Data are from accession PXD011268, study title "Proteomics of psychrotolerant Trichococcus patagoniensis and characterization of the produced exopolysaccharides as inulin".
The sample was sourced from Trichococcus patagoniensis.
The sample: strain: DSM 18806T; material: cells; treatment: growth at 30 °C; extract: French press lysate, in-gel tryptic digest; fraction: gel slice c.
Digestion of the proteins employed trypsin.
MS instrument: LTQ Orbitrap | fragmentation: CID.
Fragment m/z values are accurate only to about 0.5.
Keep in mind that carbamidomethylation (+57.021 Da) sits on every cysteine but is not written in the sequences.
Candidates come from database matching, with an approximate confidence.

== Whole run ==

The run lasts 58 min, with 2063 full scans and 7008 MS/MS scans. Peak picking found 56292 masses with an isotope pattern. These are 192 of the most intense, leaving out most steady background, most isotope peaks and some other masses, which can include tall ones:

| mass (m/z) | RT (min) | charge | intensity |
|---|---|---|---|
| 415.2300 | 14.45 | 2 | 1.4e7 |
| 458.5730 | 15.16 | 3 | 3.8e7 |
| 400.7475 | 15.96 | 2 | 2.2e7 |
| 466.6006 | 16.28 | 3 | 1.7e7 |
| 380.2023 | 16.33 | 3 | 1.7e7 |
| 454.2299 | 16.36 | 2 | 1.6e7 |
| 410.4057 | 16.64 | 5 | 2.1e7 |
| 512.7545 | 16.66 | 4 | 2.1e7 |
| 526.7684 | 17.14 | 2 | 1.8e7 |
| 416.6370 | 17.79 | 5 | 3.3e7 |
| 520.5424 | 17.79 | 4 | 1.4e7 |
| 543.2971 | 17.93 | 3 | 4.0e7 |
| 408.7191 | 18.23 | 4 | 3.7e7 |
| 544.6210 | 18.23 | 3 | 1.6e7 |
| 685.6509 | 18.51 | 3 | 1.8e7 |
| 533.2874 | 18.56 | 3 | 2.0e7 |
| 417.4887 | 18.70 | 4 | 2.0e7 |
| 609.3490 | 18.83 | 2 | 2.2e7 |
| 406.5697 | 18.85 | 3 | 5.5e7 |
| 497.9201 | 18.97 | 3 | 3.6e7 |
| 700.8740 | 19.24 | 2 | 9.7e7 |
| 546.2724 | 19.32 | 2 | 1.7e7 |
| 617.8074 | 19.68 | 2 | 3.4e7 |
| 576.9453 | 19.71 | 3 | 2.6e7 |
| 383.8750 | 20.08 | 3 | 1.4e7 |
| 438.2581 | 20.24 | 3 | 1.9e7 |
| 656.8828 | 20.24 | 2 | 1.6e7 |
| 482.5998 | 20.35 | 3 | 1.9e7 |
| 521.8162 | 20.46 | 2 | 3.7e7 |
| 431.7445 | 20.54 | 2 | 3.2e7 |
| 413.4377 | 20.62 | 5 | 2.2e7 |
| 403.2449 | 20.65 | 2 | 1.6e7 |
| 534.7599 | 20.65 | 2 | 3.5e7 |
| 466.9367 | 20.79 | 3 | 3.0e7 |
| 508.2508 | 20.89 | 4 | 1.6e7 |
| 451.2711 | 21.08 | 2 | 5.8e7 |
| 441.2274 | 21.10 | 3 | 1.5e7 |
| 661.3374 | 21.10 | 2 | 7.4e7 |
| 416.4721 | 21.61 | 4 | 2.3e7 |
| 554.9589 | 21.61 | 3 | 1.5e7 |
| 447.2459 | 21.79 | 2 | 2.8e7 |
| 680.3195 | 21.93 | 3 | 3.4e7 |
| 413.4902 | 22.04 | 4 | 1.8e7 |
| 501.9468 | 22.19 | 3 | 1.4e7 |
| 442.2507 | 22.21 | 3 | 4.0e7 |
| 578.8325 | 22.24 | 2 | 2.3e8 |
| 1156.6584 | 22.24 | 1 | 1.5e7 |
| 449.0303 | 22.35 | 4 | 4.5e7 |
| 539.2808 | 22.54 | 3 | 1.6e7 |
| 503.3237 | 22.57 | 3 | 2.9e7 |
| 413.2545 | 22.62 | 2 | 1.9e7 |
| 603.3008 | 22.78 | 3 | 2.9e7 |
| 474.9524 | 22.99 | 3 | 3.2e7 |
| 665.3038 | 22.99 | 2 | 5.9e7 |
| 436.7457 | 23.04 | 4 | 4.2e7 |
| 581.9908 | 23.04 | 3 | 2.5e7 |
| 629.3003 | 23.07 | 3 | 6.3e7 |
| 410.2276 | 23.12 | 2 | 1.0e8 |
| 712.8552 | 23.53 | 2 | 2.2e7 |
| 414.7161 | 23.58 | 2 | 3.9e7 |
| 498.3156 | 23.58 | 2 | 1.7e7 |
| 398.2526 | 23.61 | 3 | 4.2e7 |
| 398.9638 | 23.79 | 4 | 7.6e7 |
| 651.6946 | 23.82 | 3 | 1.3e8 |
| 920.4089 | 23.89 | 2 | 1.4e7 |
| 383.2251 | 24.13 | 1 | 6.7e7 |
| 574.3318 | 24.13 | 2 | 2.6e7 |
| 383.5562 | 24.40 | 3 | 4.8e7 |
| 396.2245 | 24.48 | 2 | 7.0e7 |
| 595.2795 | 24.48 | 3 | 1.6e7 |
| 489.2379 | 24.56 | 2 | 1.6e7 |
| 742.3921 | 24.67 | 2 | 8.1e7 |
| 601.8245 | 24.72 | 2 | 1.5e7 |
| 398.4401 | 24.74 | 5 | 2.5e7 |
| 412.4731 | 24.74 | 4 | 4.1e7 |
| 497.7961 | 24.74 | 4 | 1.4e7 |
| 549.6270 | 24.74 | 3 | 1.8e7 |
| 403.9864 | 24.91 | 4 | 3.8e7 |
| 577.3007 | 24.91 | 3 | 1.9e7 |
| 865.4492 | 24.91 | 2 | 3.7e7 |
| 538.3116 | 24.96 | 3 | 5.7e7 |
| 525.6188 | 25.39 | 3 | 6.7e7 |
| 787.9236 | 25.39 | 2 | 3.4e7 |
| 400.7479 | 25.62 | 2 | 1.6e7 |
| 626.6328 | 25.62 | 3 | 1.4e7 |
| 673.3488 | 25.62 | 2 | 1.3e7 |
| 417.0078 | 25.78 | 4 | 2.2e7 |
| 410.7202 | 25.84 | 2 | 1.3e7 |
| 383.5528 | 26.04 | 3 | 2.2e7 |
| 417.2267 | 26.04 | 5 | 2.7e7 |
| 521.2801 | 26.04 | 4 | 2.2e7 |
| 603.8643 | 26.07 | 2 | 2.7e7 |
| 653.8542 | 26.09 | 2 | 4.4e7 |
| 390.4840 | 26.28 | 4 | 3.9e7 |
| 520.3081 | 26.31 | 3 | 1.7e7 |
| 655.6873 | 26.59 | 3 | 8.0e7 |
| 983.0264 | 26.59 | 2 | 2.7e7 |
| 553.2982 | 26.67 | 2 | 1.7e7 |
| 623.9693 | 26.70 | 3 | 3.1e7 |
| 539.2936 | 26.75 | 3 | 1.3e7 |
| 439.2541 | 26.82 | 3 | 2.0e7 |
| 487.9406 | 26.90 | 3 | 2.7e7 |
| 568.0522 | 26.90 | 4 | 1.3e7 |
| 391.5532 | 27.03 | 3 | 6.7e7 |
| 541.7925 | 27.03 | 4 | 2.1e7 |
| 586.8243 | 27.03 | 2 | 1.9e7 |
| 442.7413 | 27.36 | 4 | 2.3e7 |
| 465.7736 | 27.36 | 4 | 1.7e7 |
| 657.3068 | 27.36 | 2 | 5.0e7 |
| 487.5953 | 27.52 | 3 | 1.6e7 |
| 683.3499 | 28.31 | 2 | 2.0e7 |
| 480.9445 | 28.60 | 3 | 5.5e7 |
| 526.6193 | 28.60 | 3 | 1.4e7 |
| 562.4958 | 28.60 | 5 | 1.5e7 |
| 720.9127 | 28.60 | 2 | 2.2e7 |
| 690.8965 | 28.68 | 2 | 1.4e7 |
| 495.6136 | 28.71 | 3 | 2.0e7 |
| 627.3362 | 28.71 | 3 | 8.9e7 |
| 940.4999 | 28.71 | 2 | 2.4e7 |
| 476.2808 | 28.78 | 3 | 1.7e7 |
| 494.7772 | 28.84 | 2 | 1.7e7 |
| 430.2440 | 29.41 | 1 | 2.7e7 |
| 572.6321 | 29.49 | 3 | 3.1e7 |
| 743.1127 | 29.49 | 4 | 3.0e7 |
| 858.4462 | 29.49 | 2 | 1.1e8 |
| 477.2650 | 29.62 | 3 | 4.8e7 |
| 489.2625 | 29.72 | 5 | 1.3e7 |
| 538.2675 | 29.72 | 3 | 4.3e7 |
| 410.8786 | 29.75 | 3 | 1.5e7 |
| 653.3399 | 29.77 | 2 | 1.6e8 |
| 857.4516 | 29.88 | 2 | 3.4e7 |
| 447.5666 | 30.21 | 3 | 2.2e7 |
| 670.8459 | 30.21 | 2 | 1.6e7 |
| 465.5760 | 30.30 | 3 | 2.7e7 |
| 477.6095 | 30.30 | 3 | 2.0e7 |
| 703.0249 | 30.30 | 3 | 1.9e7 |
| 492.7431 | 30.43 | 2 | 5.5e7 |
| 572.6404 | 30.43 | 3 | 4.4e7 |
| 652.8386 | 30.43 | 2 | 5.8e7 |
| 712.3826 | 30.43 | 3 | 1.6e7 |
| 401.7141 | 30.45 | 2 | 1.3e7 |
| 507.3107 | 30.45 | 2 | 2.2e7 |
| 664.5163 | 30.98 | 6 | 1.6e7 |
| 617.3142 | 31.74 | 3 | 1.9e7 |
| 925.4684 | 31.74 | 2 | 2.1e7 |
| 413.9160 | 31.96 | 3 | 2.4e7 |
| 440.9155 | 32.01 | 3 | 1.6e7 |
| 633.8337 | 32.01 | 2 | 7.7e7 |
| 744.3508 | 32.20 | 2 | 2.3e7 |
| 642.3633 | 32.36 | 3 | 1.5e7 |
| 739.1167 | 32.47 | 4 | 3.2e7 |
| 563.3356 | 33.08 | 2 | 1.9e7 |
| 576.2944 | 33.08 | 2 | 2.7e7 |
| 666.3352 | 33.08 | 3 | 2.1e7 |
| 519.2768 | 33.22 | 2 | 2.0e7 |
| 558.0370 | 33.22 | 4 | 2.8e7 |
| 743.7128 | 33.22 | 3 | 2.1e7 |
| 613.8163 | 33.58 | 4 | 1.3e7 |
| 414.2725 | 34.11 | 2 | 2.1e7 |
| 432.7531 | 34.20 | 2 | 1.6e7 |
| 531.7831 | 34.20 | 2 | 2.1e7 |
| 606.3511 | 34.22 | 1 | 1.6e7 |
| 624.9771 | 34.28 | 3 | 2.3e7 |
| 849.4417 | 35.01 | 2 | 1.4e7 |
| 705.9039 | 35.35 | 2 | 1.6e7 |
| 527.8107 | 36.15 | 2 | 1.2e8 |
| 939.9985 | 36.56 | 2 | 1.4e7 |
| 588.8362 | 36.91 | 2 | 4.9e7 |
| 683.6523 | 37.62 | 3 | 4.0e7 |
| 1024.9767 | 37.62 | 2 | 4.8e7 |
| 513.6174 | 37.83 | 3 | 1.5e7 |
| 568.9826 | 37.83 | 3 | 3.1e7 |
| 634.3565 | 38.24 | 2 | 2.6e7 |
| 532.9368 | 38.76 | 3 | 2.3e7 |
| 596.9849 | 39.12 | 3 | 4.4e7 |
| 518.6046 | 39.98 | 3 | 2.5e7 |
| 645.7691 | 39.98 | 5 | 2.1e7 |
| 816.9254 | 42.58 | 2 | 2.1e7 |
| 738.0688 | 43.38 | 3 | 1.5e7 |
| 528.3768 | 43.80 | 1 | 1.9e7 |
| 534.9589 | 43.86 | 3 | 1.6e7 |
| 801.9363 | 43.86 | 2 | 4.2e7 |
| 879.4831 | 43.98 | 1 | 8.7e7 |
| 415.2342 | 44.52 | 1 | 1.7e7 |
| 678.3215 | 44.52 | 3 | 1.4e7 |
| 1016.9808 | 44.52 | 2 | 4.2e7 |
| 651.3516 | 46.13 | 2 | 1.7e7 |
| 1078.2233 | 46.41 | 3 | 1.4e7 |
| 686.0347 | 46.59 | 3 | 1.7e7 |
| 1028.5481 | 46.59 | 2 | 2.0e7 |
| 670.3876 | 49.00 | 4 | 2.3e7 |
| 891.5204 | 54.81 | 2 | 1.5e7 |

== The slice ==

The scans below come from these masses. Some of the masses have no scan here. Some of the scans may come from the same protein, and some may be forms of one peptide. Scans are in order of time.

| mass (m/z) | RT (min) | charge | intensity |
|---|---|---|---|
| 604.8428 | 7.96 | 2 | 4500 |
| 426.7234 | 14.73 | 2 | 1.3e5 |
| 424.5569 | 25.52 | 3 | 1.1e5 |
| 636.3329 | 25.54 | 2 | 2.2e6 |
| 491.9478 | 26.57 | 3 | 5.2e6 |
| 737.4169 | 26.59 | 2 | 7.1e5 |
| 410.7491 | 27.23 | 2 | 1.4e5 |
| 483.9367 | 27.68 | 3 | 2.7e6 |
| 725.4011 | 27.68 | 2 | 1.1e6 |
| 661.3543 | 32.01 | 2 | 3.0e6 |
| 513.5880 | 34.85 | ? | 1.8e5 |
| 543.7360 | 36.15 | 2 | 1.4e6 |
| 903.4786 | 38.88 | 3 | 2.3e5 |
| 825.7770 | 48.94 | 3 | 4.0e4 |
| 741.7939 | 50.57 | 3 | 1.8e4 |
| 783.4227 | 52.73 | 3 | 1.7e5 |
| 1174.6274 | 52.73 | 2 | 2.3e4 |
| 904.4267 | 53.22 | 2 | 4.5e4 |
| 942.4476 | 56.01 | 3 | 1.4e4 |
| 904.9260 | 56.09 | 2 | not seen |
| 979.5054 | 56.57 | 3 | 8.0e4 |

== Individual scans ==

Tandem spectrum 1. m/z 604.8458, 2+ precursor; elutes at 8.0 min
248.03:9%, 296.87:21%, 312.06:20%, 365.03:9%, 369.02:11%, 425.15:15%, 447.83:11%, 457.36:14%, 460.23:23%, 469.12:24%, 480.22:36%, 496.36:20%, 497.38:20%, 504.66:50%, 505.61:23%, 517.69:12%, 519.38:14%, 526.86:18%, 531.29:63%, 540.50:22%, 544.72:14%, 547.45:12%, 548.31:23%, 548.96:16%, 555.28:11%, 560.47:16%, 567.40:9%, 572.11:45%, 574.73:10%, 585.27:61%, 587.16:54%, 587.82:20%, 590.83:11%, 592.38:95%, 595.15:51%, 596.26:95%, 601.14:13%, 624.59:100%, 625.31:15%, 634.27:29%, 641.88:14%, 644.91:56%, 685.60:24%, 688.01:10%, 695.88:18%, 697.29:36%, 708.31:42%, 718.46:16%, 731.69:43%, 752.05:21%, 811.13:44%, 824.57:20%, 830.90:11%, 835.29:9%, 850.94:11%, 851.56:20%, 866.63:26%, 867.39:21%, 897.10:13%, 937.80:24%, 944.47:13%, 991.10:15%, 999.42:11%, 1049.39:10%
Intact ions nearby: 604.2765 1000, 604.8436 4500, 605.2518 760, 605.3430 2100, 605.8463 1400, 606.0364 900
Explained peaks:
| m/z | ion |
|---|---|
| 496.36 | y4 |
| 624.59 | y5 |
| 866.63 | y7 |
| 937.80 | y8 |
| 457.36 | b5 |
| 585.27 | b6 |
| 567.40 | b6-H2O |
| 596.26 | parent-H2O(2+) |
Possible peptides: {"ISAANKQAIHR": "secure, 99%"}
From: Sugar-phosphatase (C8U37_12617, A0A2T5IAF7)

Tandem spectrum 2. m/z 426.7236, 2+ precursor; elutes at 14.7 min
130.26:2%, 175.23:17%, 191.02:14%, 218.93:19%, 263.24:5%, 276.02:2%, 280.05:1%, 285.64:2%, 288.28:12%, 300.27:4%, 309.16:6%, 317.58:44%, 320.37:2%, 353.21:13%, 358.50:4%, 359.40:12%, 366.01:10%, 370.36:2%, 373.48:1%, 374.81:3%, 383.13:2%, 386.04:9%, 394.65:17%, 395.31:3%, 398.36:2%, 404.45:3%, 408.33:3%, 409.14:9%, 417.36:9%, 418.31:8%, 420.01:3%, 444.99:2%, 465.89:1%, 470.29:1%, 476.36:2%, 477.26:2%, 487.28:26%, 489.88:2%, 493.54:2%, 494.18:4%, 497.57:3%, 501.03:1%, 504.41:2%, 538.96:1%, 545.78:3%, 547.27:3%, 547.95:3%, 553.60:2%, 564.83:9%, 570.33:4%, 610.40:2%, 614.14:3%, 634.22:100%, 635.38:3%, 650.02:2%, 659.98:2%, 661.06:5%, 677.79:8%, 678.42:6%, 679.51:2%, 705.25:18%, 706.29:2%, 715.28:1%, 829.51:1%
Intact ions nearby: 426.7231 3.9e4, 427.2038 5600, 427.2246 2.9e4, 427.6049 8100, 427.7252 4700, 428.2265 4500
Explained peaks:
| m/z | ion |
|---|---|
| 175.23 | y1 |
| 288.28 | y2 |
| 359.40 | y3 |
| 487.28 | y4 |
| 634.22 | y5 |
| 317.58 | y5(2+) |
| 705.25 | y6 |
| 353.21 | y6(2+) |
| 218.93 | b2 |
| 366.01 | b3 |
| 494.18 | b4 |
| 678.42 | b6 |
| 547.27 | b5-H2O |
| 191.02 | a2 |
| 635.38 | y5 iso1 |
| 679.51 | b6 iso1 |
| 706.29 | y6 iso1 |
Possible peptides: {"FAM[Oxidation]QAIR": "secure, 99%"}
From: Agmatinase (C8U37_10538, A0A2T5IMV2)

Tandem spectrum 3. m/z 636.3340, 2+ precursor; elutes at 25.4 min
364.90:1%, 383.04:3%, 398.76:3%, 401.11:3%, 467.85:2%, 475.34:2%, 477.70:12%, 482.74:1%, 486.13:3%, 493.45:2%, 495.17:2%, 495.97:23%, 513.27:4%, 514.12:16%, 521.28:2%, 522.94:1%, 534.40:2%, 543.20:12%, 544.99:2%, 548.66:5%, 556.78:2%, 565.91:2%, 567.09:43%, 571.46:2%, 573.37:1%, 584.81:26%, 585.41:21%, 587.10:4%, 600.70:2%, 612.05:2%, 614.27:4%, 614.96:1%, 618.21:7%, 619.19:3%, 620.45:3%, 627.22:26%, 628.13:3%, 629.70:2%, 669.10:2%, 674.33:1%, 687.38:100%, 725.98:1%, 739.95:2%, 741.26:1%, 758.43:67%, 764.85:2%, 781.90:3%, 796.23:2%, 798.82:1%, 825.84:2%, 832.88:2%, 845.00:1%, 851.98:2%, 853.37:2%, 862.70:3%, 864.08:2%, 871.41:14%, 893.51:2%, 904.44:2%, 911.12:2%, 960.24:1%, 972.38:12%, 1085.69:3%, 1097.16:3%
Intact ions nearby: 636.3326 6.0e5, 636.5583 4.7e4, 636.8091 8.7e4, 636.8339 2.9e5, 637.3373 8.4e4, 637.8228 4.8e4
Explained peaks:
| m/z | ion |
|---|---|
| 475.34 | y4 |
| 687.38 | y6 |
| 758.43 | y7 |
| 871.41 | y8 |
| 972.38 | y9 |
| 1085.69 | y10 |
| 543.20 | y10(2+) |
| 401.11 | b4 |
| 514.12 | b5 |
| 585.41 | b6 |
| 853.37 | y8-H2O |
| 477.70 | y9-H2O(2+) |
| 627.22 | parent-H2O(2+) |
Possible peptides: {"SVLTLAPDNGER": "secure, 99%"}
From: Cysteine synthase (C8U37_10336, A0A2T5IP97)

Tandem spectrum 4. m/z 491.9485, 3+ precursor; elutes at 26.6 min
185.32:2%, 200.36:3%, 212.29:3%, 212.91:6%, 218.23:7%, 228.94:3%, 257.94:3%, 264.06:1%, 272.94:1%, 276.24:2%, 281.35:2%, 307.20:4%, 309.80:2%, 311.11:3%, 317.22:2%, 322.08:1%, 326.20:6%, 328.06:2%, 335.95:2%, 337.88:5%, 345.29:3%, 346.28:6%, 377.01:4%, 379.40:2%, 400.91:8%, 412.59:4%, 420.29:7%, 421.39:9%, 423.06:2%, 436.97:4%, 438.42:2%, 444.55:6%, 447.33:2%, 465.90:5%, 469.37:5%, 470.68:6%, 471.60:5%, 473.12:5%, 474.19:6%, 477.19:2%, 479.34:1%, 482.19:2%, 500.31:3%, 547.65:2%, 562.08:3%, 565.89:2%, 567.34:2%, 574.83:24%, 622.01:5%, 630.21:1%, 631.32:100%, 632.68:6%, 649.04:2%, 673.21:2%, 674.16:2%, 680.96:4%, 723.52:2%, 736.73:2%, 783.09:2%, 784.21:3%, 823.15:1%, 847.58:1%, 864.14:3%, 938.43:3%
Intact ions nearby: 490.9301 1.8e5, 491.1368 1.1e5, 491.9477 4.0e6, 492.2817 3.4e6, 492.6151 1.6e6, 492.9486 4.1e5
Explained peaks:
| m/z | ion |
|---|---|
| 337.88 | y6(2+) |
| 574.83 | y10(2+) |
| 631.32 | y11(2+) |
| 421.39 | y11(3+) |
| 680.96 | y12(2+) |
| 326.20 | b3 |
| 400.91 | b7(2+) |
Possible peptides: {"IVLCTGRPLM[Oxidation]GIK": "secure, 99%"}
From: Sugar-phosphatase (C8U37_12617, A0A2T5IAF7)

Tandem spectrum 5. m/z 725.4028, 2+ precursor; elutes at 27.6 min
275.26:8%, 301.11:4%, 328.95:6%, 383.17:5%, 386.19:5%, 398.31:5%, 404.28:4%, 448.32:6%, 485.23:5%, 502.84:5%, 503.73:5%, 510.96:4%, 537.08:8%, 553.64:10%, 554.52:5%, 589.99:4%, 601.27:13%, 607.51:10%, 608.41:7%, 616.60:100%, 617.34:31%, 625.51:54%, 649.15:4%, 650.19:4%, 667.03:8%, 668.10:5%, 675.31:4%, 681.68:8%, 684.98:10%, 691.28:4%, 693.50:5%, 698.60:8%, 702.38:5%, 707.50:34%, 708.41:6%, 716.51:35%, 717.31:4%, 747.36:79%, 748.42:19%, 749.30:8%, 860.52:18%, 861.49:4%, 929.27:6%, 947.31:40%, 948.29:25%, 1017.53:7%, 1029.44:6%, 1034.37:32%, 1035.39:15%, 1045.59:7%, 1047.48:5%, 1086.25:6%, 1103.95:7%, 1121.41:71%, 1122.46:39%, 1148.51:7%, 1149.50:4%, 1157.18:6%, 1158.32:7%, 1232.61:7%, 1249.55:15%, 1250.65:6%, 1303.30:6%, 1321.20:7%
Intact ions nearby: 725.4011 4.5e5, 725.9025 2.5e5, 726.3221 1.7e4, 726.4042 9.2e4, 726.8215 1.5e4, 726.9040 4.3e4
Explained peaks:
| m/z | ion |
|---|---|
| 275.26 | y2 |
| 404.28 | y3 |
| 650.19 | y5 |
| 747.36 | y6 |
| 860.52 | y7 |
| 1034.37 | y9 |
| 1121.41 | y10 |
| 1249.55 | y11 |
| 625.51 | y11(2+) |
| 328.95 | b3 |
| 589.99 | b6 |
| 386.19 | y3-H2O |
| 1017.53 | y9-NH3 |
| 1232.61 | y11-NH3 |
| 1029.44 | b10-NH3 |
| 1158.32 | b11-NH3 |
| 301.11 | a3 |
| 675.31 | a7 |
| 947.31 | y8 or b9 |
| 716.51 | parent-H2O(2+) |
| 748.42 | y6 iso1 |
| 861.49 | y7 iso1 |
| 1035.39 | y9 iso1 |
| 1122.46 | y10 iso1 |
| 1250.65 | y11 iso1 |
Possible peptides: {"SLQSSSLPFVEKK": "secure, 99%"}
From: Sugar-phosphatase (C8U37_12617, A0A2T5IAF7)

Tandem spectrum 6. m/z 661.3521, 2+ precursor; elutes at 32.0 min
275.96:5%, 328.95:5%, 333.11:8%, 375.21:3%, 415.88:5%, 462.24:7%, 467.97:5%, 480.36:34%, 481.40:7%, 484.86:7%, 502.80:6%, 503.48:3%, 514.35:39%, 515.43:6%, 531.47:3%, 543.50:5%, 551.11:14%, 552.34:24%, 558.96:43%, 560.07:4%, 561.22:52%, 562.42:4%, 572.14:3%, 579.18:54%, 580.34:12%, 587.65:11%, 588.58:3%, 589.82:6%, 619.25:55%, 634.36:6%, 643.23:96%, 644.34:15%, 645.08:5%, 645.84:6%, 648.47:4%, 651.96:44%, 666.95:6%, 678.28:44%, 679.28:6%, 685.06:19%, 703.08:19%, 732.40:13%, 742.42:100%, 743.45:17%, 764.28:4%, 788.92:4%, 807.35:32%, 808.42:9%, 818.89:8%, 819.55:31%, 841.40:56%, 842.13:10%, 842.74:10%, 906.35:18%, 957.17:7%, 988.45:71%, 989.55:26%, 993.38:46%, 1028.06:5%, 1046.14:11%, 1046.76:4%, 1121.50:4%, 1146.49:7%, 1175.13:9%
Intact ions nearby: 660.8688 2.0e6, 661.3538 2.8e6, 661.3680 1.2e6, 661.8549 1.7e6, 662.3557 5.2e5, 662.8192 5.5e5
Relative to scan 5, the neutral mass is about 128.10 Da lighter. Shared peaks include scan 5's b3. Moved by the same mass: that scan's y3 to 275.96 (y2 here), y6 to 619.25 (y5 here), y7 to 732.40 (y6 here), y9 to 906.35 (y8 here), y10 to 993.38 (y9 here).
Explained peaks:
| m/z | ion |
|---|---|
| 275.96 | y2 |
| 375.21 | y3 |
| 619.25 | y5 |
| 732.40 | y6 |
| 819.55 | y7 |
| 906.35 | y8 |
| 993.38 | y9 |
| 1121.50 | y10 |
| 561.22 | y10(2+) |
| 328.95 | b3 |
| 703.08 | b7 |
| 552.34 | y10-H2O(2+) |
| 572.14 | b6-H2O |
| 685.06 | b7-H2O |
| 651.96 | parent-H2O(2+) |
Possible peptides: {"SLQSSSLPFVEK": "secure, 99%"}
From: Sugar-phosphatase (C8U37_12617, A0A2T5IAF7)

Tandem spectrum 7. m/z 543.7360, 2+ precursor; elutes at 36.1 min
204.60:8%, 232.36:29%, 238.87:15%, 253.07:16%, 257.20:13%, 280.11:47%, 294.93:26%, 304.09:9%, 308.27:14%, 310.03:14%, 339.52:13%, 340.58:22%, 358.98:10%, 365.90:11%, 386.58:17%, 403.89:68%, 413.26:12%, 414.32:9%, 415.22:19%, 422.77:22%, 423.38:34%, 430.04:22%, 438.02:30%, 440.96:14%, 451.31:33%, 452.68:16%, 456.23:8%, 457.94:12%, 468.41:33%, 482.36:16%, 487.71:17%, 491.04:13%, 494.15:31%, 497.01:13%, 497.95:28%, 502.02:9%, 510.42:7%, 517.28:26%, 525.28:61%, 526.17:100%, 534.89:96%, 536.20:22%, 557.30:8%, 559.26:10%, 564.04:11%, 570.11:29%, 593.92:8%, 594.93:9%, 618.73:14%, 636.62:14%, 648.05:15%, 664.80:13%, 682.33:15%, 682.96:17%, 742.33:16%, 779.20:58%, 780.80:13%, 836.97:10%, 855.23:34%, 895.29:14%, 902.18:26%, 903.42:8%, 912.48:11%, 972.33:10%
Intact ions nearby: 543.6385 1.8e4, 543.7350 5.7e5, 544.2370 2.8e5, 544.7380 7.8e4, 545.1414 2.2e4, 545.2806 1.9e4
Explained peaks:
| m/z | ion |
|---|---|
| 403.89 | y4 |
| 517.28 | y5 |
| 779.20 | y7 |
| 570.11 | b4 |
| 855.23 | b7 |
| 280.11 | a2 |
| 534.89 | parent-H2O(2+) |
Possible peptides: {"CFDFLGDGR": "secure, 99%"}
From: Agmatinase (C8U37_10538, A0A2T5IMV2)

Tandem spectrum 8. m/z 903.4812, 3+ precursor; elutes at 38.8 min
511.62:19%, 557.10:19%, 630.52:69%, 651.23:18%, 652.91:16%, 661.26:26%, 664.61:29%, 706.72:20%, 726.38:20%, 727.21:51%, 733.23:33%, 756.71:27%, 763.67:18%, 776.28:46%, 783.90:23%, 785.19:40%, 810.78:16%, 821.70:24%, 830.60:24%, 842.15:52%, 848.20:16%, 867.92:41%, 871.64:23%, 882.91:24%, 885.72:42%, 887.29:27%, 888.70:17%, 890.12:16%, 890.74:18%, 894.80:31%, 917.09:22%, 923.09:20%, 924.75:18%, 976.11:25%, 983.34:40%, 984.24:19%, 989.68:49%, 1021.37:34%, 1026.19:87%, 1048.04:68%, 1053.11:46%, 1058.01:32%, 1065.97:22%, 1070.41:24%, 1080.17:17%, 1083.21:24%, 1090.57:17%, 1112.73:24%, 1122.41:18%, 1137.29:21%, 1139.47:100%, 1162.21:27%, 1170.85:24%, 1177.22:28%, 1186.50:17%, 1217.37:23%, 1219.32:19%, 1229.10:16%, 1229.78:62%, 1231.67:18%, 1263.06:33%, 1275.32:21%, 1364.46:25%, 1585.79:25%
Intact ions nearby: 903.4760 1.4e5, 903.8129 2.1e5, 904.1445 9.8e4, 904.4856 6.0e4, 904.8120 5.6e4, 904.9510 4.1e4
Explained peaks:
| m/z | ion |
|---|---|
| 756.71 | y16(2+) |
| 785.19 | y17(2+) |
| 983.34 | y21(2+) |
| 1090.57 | y23(2+) |
| 1263.06 | y26(2+) |
| 1026.19 | b10 |
| 1139.47 | b11 |
| 1364.46 | b14 |
| 733.23 | b15(2+) |
| 783.90 | b16(2+) |
| 848.20 | b18(2+) |
| 976.11 | b21(2+) |
| 1217.37 | b26(2+) |
| 1122.41 | b11-NH3 |
| 842.15 | b8 or y18(2+) |
Possible peptides: {"LATEDNVVAILGPATTGAANAQSPAVTR": "probable, 90%"}
From: Amino acid/amide ABC transporter substrate-binding protein (HAAT family) (C8U37_106109, A0A2T5IMD8)

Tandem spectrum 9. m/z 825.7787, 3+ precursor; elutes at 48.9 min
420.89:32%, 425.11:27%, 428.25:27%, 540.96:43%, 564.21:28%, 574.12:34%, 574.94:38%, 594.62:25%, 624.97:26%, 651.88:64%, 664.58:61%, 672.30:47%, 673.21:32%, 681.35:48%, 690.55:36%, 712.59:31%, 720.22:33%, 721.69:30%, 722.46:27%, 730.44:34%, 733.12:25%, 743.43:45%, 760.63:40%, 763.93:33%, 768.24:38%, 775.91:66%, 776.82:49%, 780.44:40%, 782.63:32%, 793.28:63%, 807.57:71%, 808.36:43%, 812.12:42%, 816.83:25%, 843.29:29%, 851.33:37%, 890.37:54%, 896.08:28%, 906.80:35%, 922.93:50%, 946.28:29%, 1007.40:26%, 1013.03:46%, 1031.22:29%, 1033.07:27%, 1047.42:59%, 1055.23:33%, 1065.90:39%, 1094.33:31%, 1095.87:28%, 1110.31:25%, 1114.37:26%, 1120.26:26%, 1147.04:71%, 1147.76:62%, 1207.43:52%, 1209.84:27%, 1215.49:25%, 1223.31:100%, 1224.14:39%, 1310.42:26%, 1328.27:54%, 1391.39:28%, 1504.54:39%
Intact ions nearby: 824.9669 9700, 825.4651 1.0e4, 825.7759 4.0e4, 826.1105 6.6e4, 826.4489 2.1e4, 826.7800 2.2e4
Explained peaks:
| m/z | ion |
|---|---|
| 793.28 | y8 |
| 574.12 | y12(2+) |
| 624.97 | y13(2+) |
| 681.35 | y14(2+) |
| 1033.07 | y21(2+) |
| 733.12 | b15-H2O(2+) |
Possible peptides: {"LLLAAYGAELVLTPGAEGM[Oxidation]NGSIAK": "probable, 90%"}
From: Cysteine synthase (C8U37_10336, A0A2T5IP97)

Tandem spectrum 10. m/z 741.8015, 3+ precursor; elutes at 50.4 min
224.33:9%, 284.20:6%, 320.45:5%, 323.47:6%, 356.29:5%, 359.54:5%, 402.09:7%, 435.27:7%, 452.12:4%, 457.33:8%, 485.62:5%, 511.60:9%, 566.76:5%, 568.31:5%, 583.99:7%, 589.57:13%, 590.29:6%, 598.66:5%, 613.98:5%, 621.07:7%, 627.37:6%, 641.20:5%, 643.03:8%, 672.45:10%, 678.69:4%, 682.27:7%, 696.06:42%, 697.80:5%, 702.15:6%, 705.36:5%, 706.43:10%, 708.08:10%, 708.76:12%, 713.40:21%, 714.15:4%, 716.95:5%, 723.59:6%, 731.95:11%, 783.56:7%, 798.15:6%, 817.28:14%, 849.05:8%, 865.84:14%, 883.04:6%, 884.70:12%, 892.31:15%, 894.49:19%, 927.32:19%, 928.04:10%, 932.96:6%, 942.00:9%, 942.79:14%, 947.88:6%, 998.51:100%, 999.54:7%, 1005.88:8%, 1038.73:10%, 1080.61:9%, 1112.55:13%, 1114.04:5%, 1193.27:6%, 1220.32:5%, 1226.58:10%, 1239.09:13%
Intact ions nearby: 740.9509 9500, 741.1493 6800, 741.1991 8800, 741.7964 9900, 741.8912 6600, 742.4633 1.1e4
Explained peaks:
| m/z | ion |
|---|---|
| 1112.55 | y10 |
| 713.40 | y13(2+) |
| 849.05 | y16(2+) |
| 892.31 | y17(2+) |
| 942.00 | y18(2+) |
| 998.51 | y19(2+) or b10 |
Possible peptides: {"VKIVSSIASLIGETPIIKLNK": "probable, 90%"}
From: Cysteine synthase (C8U37_10336, A0A2T5IP97)

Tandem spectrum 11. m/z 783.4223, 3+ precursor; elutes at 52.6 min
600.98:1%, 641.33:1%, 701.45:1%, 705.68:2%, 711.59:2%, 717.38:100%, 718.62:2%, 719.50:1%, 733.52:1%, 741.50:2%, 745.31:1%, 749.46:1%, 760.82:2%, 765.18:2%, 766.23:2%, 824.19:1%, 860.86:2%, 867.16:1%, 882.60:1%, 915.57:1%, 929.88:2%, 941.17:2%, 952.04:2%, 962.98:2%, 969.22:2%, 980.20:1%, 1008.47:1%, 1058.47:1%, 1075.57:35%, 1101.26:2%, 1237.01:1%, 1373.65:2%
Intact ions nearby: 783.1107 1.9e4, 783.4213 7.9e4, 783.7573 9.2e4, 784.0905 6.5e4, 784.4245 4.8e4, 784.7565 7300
Explained peaks:
| m/z | ion |
|---|---|
| 1075.57 | y21(2+) |
| 717.38 | y21(3+) |
| 711.59 | y21-H2O(3+) |
Possible peptides: {"VVPEGVADVFVKLESFNAGGSVK": "probable, 90%"}
From: Cysteine synthase (C8U37_10336, A0A2T5IP97)

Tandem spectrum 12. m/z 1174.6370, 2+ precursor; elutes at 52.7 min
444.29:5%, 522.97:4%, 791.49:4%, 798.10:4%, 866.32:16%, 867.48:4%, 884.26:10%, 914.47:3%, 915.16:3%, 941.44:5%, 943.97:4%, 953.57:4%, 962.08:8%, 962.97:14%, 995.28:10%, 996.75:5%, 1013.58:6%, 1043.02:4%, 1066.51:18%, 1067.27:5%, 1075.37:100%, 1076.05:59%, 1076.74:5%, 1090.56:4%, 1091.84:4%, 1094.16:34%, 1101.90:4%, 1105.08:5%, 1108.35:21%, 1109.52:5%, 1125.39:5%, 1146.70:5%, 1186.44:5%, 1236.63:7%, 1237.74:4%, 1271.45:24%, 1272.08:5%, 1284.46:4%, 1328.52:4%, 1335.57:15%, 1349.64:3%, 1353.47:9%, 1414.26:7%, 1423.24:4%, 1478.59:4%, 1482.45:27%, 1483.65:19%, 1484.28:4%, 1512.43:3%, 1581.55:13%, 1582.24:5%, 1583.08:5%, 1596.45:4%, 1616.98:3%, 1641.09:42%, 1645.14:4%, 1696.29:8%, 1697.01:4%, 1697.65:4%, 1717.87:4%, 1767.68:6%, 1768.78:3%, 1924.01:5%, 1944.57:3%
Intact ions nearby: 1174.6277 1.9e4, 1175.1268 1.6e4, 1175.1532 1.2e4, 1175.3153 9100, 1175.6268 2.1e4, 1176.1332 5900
Explained peaks:
| m/z | ion |
|---|---|
| 1108.35 | y11 |
| 1236.63 | y12 |
| 1335.57 | y13 |
| 1581.55 | y15 |
| 791.49 | y15(2+) |
| 1767.68 | y17 |
| 884.26 | y17(2+) |
| 1924.01 | y19 |
| 962.97 | y19(2+) |
| 1075.37 | y21(2+) |
| 1353.47 | b13 |
| 1066.51 | y21-H2O(2+) |
| 866.32 | y9 or b9 |
| 995.28 | y10 or b10-H2O |
| 1482.45 | y14 or b14 |
| 1109.52 | y11 iso1 |
| 1237.74 | y12 iso1 |
| 1768.78 | y17 iso1 |
Possible peptides: {"VVPEGVADVFVKLESFNAGGSVK": "secure, 99%"}
From: Cysteine synthase (C8U37_10336, A0A2T5IP97)

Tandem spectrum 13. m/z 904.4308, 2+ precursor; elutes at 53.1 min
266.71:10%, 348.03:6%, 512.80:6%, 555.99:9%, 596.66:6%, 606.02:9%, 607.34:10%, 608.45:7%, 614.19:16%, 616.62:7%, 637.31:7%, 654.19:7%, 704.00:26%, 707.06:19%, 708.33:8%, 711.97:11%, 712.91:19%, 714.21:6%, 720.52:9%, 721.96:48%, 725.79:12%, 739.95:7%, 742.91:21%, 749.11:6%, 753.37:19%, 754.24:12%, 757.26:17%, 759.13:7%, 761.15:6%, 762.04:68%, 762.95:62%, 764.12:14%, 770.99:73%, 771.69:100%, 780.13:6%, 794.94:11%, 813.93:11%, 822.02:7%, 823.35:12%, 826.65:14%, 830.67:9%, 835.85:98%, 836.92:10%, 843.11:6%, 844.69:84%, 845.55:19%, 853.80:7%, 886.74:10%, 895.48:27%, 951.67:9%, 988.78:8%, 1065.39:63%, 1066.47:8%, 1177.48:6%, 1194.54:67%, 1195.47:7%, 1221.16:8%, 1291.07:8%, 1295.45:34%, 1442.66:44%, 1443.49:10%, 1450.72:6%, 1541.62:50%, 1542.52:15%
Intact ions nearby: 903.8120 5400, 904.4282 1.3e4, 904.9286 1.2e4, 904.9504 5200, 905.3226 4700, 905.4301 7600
Explained peaks:
| m/z | ion |
|---|---|
| 614.19 | y5 |
| 704.00 | y13(2+) |
| 853.80 | y16(2+) |
| 1065.39 | b11 |
| 1194.54 | b12 |
| 1295.45 | b13 |
| 1442.66 | b14 |
| 721.96 | b14(2+) |
| 1541.62 | b15 |
| 348.03 | y3-H2O |
| 637.31 | y12-H2O(2+) |
| 555.99 | b6-H2O |
| 1177.48 | b12-NH3 |
| 895.48 | parent-H2O(2+) |
| 1066.47 | b11 iso1 |
| 1195.47 | b12 iso1 |
| 1443.49 | b14 iso1 |
| 1542.52 | b15 iso1 |
Possible peptides: {"TNGEDGVAHAIETFVFT": "secure, 99%"}
From: Sugar-phosphatase (C8U37_12617, A0A2T5IAF7)

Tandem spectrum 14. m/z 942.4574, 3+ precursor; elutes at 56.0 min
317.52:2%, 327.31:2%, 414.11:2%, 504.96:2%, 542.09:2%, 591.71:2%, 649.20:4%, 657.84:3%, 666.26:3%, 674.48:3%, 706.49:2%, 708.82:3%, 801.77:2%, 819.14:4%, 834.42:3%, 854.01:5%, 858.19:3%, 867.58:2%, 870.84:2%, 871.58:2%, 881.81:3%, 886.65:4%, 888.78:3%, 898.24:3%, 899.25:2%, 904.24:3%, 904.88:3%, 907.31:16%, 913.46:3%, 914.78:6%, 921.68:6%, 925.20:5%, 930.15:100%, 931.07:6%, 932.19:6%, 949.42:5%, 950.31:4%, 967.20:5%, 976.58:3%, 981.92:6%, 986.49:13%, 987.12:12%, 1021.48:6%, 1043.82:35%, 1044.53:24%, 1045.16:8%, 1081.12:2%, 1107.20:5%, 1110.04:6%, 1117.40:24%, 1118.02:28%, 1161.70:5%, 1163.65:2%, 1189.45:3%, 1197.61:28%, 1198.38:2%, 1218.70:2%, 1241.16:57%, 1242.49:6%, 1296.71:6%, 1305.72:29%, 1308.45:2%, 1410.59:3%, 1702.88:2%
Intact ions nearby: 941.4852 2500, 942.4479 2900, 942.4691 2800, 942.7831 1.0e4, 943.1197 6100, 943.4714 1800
Explained peaks:
| m/z | ion |
|---|---|
| 1044.53 | y8 |
| 930.15 | y16(2+) |
| 986.49 | y17(2+) |
| 1043.82 | y18(2+) |
| 1118.02 | y19(2+) |
| 1197.61 | y20(2+) |
| 1241.16 | y21(2+) |
| 1305.72 | y22(2+) |
| 854.01 | b7 |
| 967.20 | b8 |
Possible peptides: {"NTESCFDIPVAFGLDDLEETIRQR": "probable, 90%"}
From: Histidine biosynthesis bifunctional protein HisIE (hisI, A0A2T5IDB4)

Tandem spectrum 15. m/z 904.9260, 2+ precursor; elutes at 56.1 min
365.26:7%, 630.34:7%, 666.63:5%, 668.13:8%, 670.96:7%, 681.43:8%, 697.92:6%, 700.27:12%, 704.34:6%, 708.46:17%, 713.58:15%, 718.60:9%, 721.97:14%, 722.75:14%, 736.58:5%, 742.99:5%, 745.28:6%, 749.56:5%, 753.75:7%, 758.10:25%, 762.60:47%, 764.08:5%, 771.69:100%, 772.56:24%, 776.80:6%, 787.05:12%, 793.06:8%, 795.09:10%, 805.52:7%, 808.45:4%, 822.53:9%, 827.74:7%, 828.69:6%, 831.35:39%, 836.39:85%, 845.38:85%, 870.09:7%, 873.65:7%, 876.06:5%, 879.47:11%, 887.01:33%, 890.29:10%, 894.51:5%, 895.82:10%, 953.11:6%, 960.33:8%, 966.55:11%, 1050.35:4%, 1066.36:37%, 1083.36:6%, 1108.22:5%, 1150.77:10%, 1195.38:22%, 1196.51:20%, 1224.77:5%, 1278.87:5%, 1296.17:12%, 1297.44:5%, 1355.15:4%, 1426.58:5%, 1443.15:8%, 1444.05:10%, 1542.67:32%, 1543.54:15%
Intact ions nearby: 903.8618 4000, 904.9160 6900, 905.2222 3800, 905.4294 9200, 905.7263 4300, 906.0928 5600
Explained peaks:
| m/z | ion |
|---|---|
| 745.28 | b8 |
| 953.11 | b10 |
| 1066.36 | b11 |
| 1195.38 | b12 |
| 1542.67 | b15 |
| 771.69 | b15(2+) |
| 1426.58 | b14-NH3 |
| 845.38 | b16(2+) or y16-H2O(2+) |
| 895.82 | parent-H2O(2+) |
| 1196.51 | b12 iso1 |
| 1543.54 | b15 iso1 |
Possible peptides: {"TN[Deamidated]GEDGVAHAIETFVFT": "probable, 85%", "another sequence or form": "outside chance, 15%"}
From: Sugar-phosphatase (C8U37_12617, A0A2T5IAF7)

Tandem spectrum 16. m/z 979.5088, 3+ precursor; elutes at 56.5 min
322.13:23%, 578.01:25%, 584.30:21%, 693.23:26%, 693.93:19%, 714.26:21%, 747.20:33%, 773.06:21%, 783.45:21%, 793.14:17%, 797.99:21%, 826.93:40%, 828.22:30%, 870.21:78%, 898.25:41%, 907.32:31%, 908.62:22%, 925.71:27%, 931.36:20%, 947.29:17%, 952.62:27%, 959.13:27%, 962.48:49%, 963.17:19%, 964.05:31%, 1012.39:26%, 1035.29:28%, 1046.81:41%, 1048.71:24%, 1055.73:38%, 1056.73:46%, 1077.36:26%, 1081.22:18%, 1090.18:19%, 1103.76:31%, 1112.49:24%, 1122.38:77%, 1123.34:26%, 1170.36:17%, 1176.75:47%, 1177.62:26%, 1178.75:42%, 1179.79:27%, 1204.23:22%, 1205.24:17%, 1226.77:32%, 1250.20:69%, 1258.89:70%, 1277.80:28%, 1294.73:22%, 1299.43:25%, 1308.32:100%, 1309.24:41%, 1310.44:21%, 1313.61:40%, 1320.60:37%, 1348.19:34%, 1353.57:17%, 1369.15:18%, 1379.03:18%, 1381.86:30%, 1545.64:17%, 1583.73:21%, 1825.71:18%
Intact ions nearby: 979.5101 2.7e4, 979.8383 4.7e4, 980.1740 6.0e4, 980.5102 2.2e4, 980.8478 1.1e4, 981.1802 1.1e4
Explained peaks:
| m/z | ion |
|---|---|
| 322.13 | y2 |
| 584.30 | y4 |
| 925.71 | y7 |
| 1012.39 | y8 |
| 1313.61 | y11 |
| 1545.64 | y13 |
| 952.62 | y17(2+) |
| 1122.38 | y21(2+) |
| 1369.15 | y26(2+) |
| 693.23 | b7 |
| 747.20 | b16(2+) |
| 870.21 | b18(2+) |
| 898.25 | b19(2+) |
| 963.17 | b20(2+) |
| 1112.49 | b23(2+) |
| 1258.89 | b25(2+) |
| 1308.32 | b26(2+) |
| 1381.86 | b27(2+) |
| 908.62 | y7-NH3 |
| 1103.76 | b23-H2O(2+) |
| 1299.43 | b26-H2O(2+) |
Possible peptides: {"AKVPAILPAATGDSVTMDGESVLEYVFR": "secure, 99%"}
From: Amino acid/amide ABC transporter substrate-binding protein (HAAT family) (C8U37_106109, A0A2T5IMD8)

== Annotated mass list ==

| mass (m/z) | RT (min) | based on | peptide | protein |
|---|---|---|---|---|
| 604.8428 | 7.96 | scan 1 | ISAANKQAIHR | Sugar-phosphatase (A0A2T5IAF7) |
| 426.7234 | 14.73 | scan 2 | FAM[Oxidation]QAIR | Agmatinase (A0A2T5IMV2) |
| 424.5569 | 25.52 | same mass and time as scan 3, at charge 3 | SVLTLAPDNGER | Cysteine synthase (A0A2T5IP97) |
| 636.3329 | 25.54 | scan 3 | SVLTLAPDNGER | Cysteine synthase (A0A2T5IP97) |
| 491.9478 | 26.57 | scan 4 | IVLCTGRPLM[Oxidation]GIK | Sugar-phosphatase (A0A2T5IAF7) |
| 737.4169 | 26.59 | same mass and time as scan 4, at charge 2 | IVLCTGRPLM[Oxidation]GIK | Sugar-phosphatase (A0A2T5IAF7) |
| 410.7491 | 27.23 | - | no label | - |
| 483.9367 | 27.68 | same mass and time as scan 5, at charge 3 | SLQSSSLPFVEKK | Sugar-phosphatase (A0A2T5IAF7) |
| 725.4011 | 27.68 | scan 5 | SLQSSSLPFVEKK | Sugar-phosphatase (A0A2T5IAF7) |
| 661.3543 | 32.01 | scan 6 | SLQSSSLPFVEK | Sugar-phosphatase (A0A2T5IAF7) |
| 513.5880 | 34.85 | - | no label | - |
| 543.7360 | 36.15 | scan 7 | CFDFLGDGR | Agmatinase (A0A2T5IMV2) |
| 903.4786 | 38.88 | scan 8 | LATEDNVVAILGPATTGAANAQSPAVTR | Amino acid/amide ABC transporter substrate-binding protein (HAAT family) (A0A2T5IMD8) |
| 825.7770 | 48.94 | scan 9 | LLLAAYGAELVLTPGAEGM[Oxidation]NGSIAK | Cysteine synthase (A0A2T5IP97) |
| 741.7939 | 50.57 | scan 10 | VKIVSSIASLIGETPIIKLNK | Cysteine synthase (A0A2T5IP97) |
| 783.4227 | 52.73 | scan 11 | VVPEGVADVFVKLESFNAGGSVK | Cysteine synthase (A0A2T5IP97) |
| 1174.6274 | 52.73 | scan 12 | VVPEGVADVFVKLESFNAGGSVK | Cysteine synthase (A0A2T5IP97) |
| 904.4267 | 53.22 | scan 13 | TNGEDGVAHAIETFVFT | Sugar-phosphatase (A0A2T5IAF7) |
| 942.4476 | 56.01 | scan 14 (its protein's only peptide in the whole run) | NTESCFDIPVAFGLDDLEETIRQR | hisI (rests on one peptide) |
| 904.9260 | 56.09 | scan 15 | TN[Deamidated]GEDGVAHAIETFVFT | Sugar-phosphatase (A0A2T5IAF7) |
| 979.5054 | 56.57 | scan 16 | AKVPAILPAATGDSVTMDGESVLEYVFR | Amino acid/amide ABC transporter substrate-binding protein (HAAT family) (A0A2T5IMD8) |

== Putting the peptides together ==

- Scans 1, 4, 5, 6, 13 and 15: 5 peptides of Sugar-phosphatase (C8U37_12617, A0A2T5IAF7). These scans cover residues 20-30, 38-50, 129-141 and 254-270 of its 270 residues.
- Scans 2 and 7: 2 peptides of Agmatinase (C8U37_10538, A0A2T5IMV2). These scans cover residues 41-47 and 156-164 of its 285 residues.
- Scans 3, 9, 10, 11 and 12: 4 peptides of Cysteine synthase (C8U37_10336, A0A2T5IP97). These scans cover residues 2-45, 105-129 and 287-298 of its 308 residues.
- Scans 8 and 16: 2 peptides of Amino acid/amide ABC transporter substrate-binding protein (HAAT family) (C8U37_106109, A0A2T5IMD8). These scans cover residues 92-147 of its 382 residues.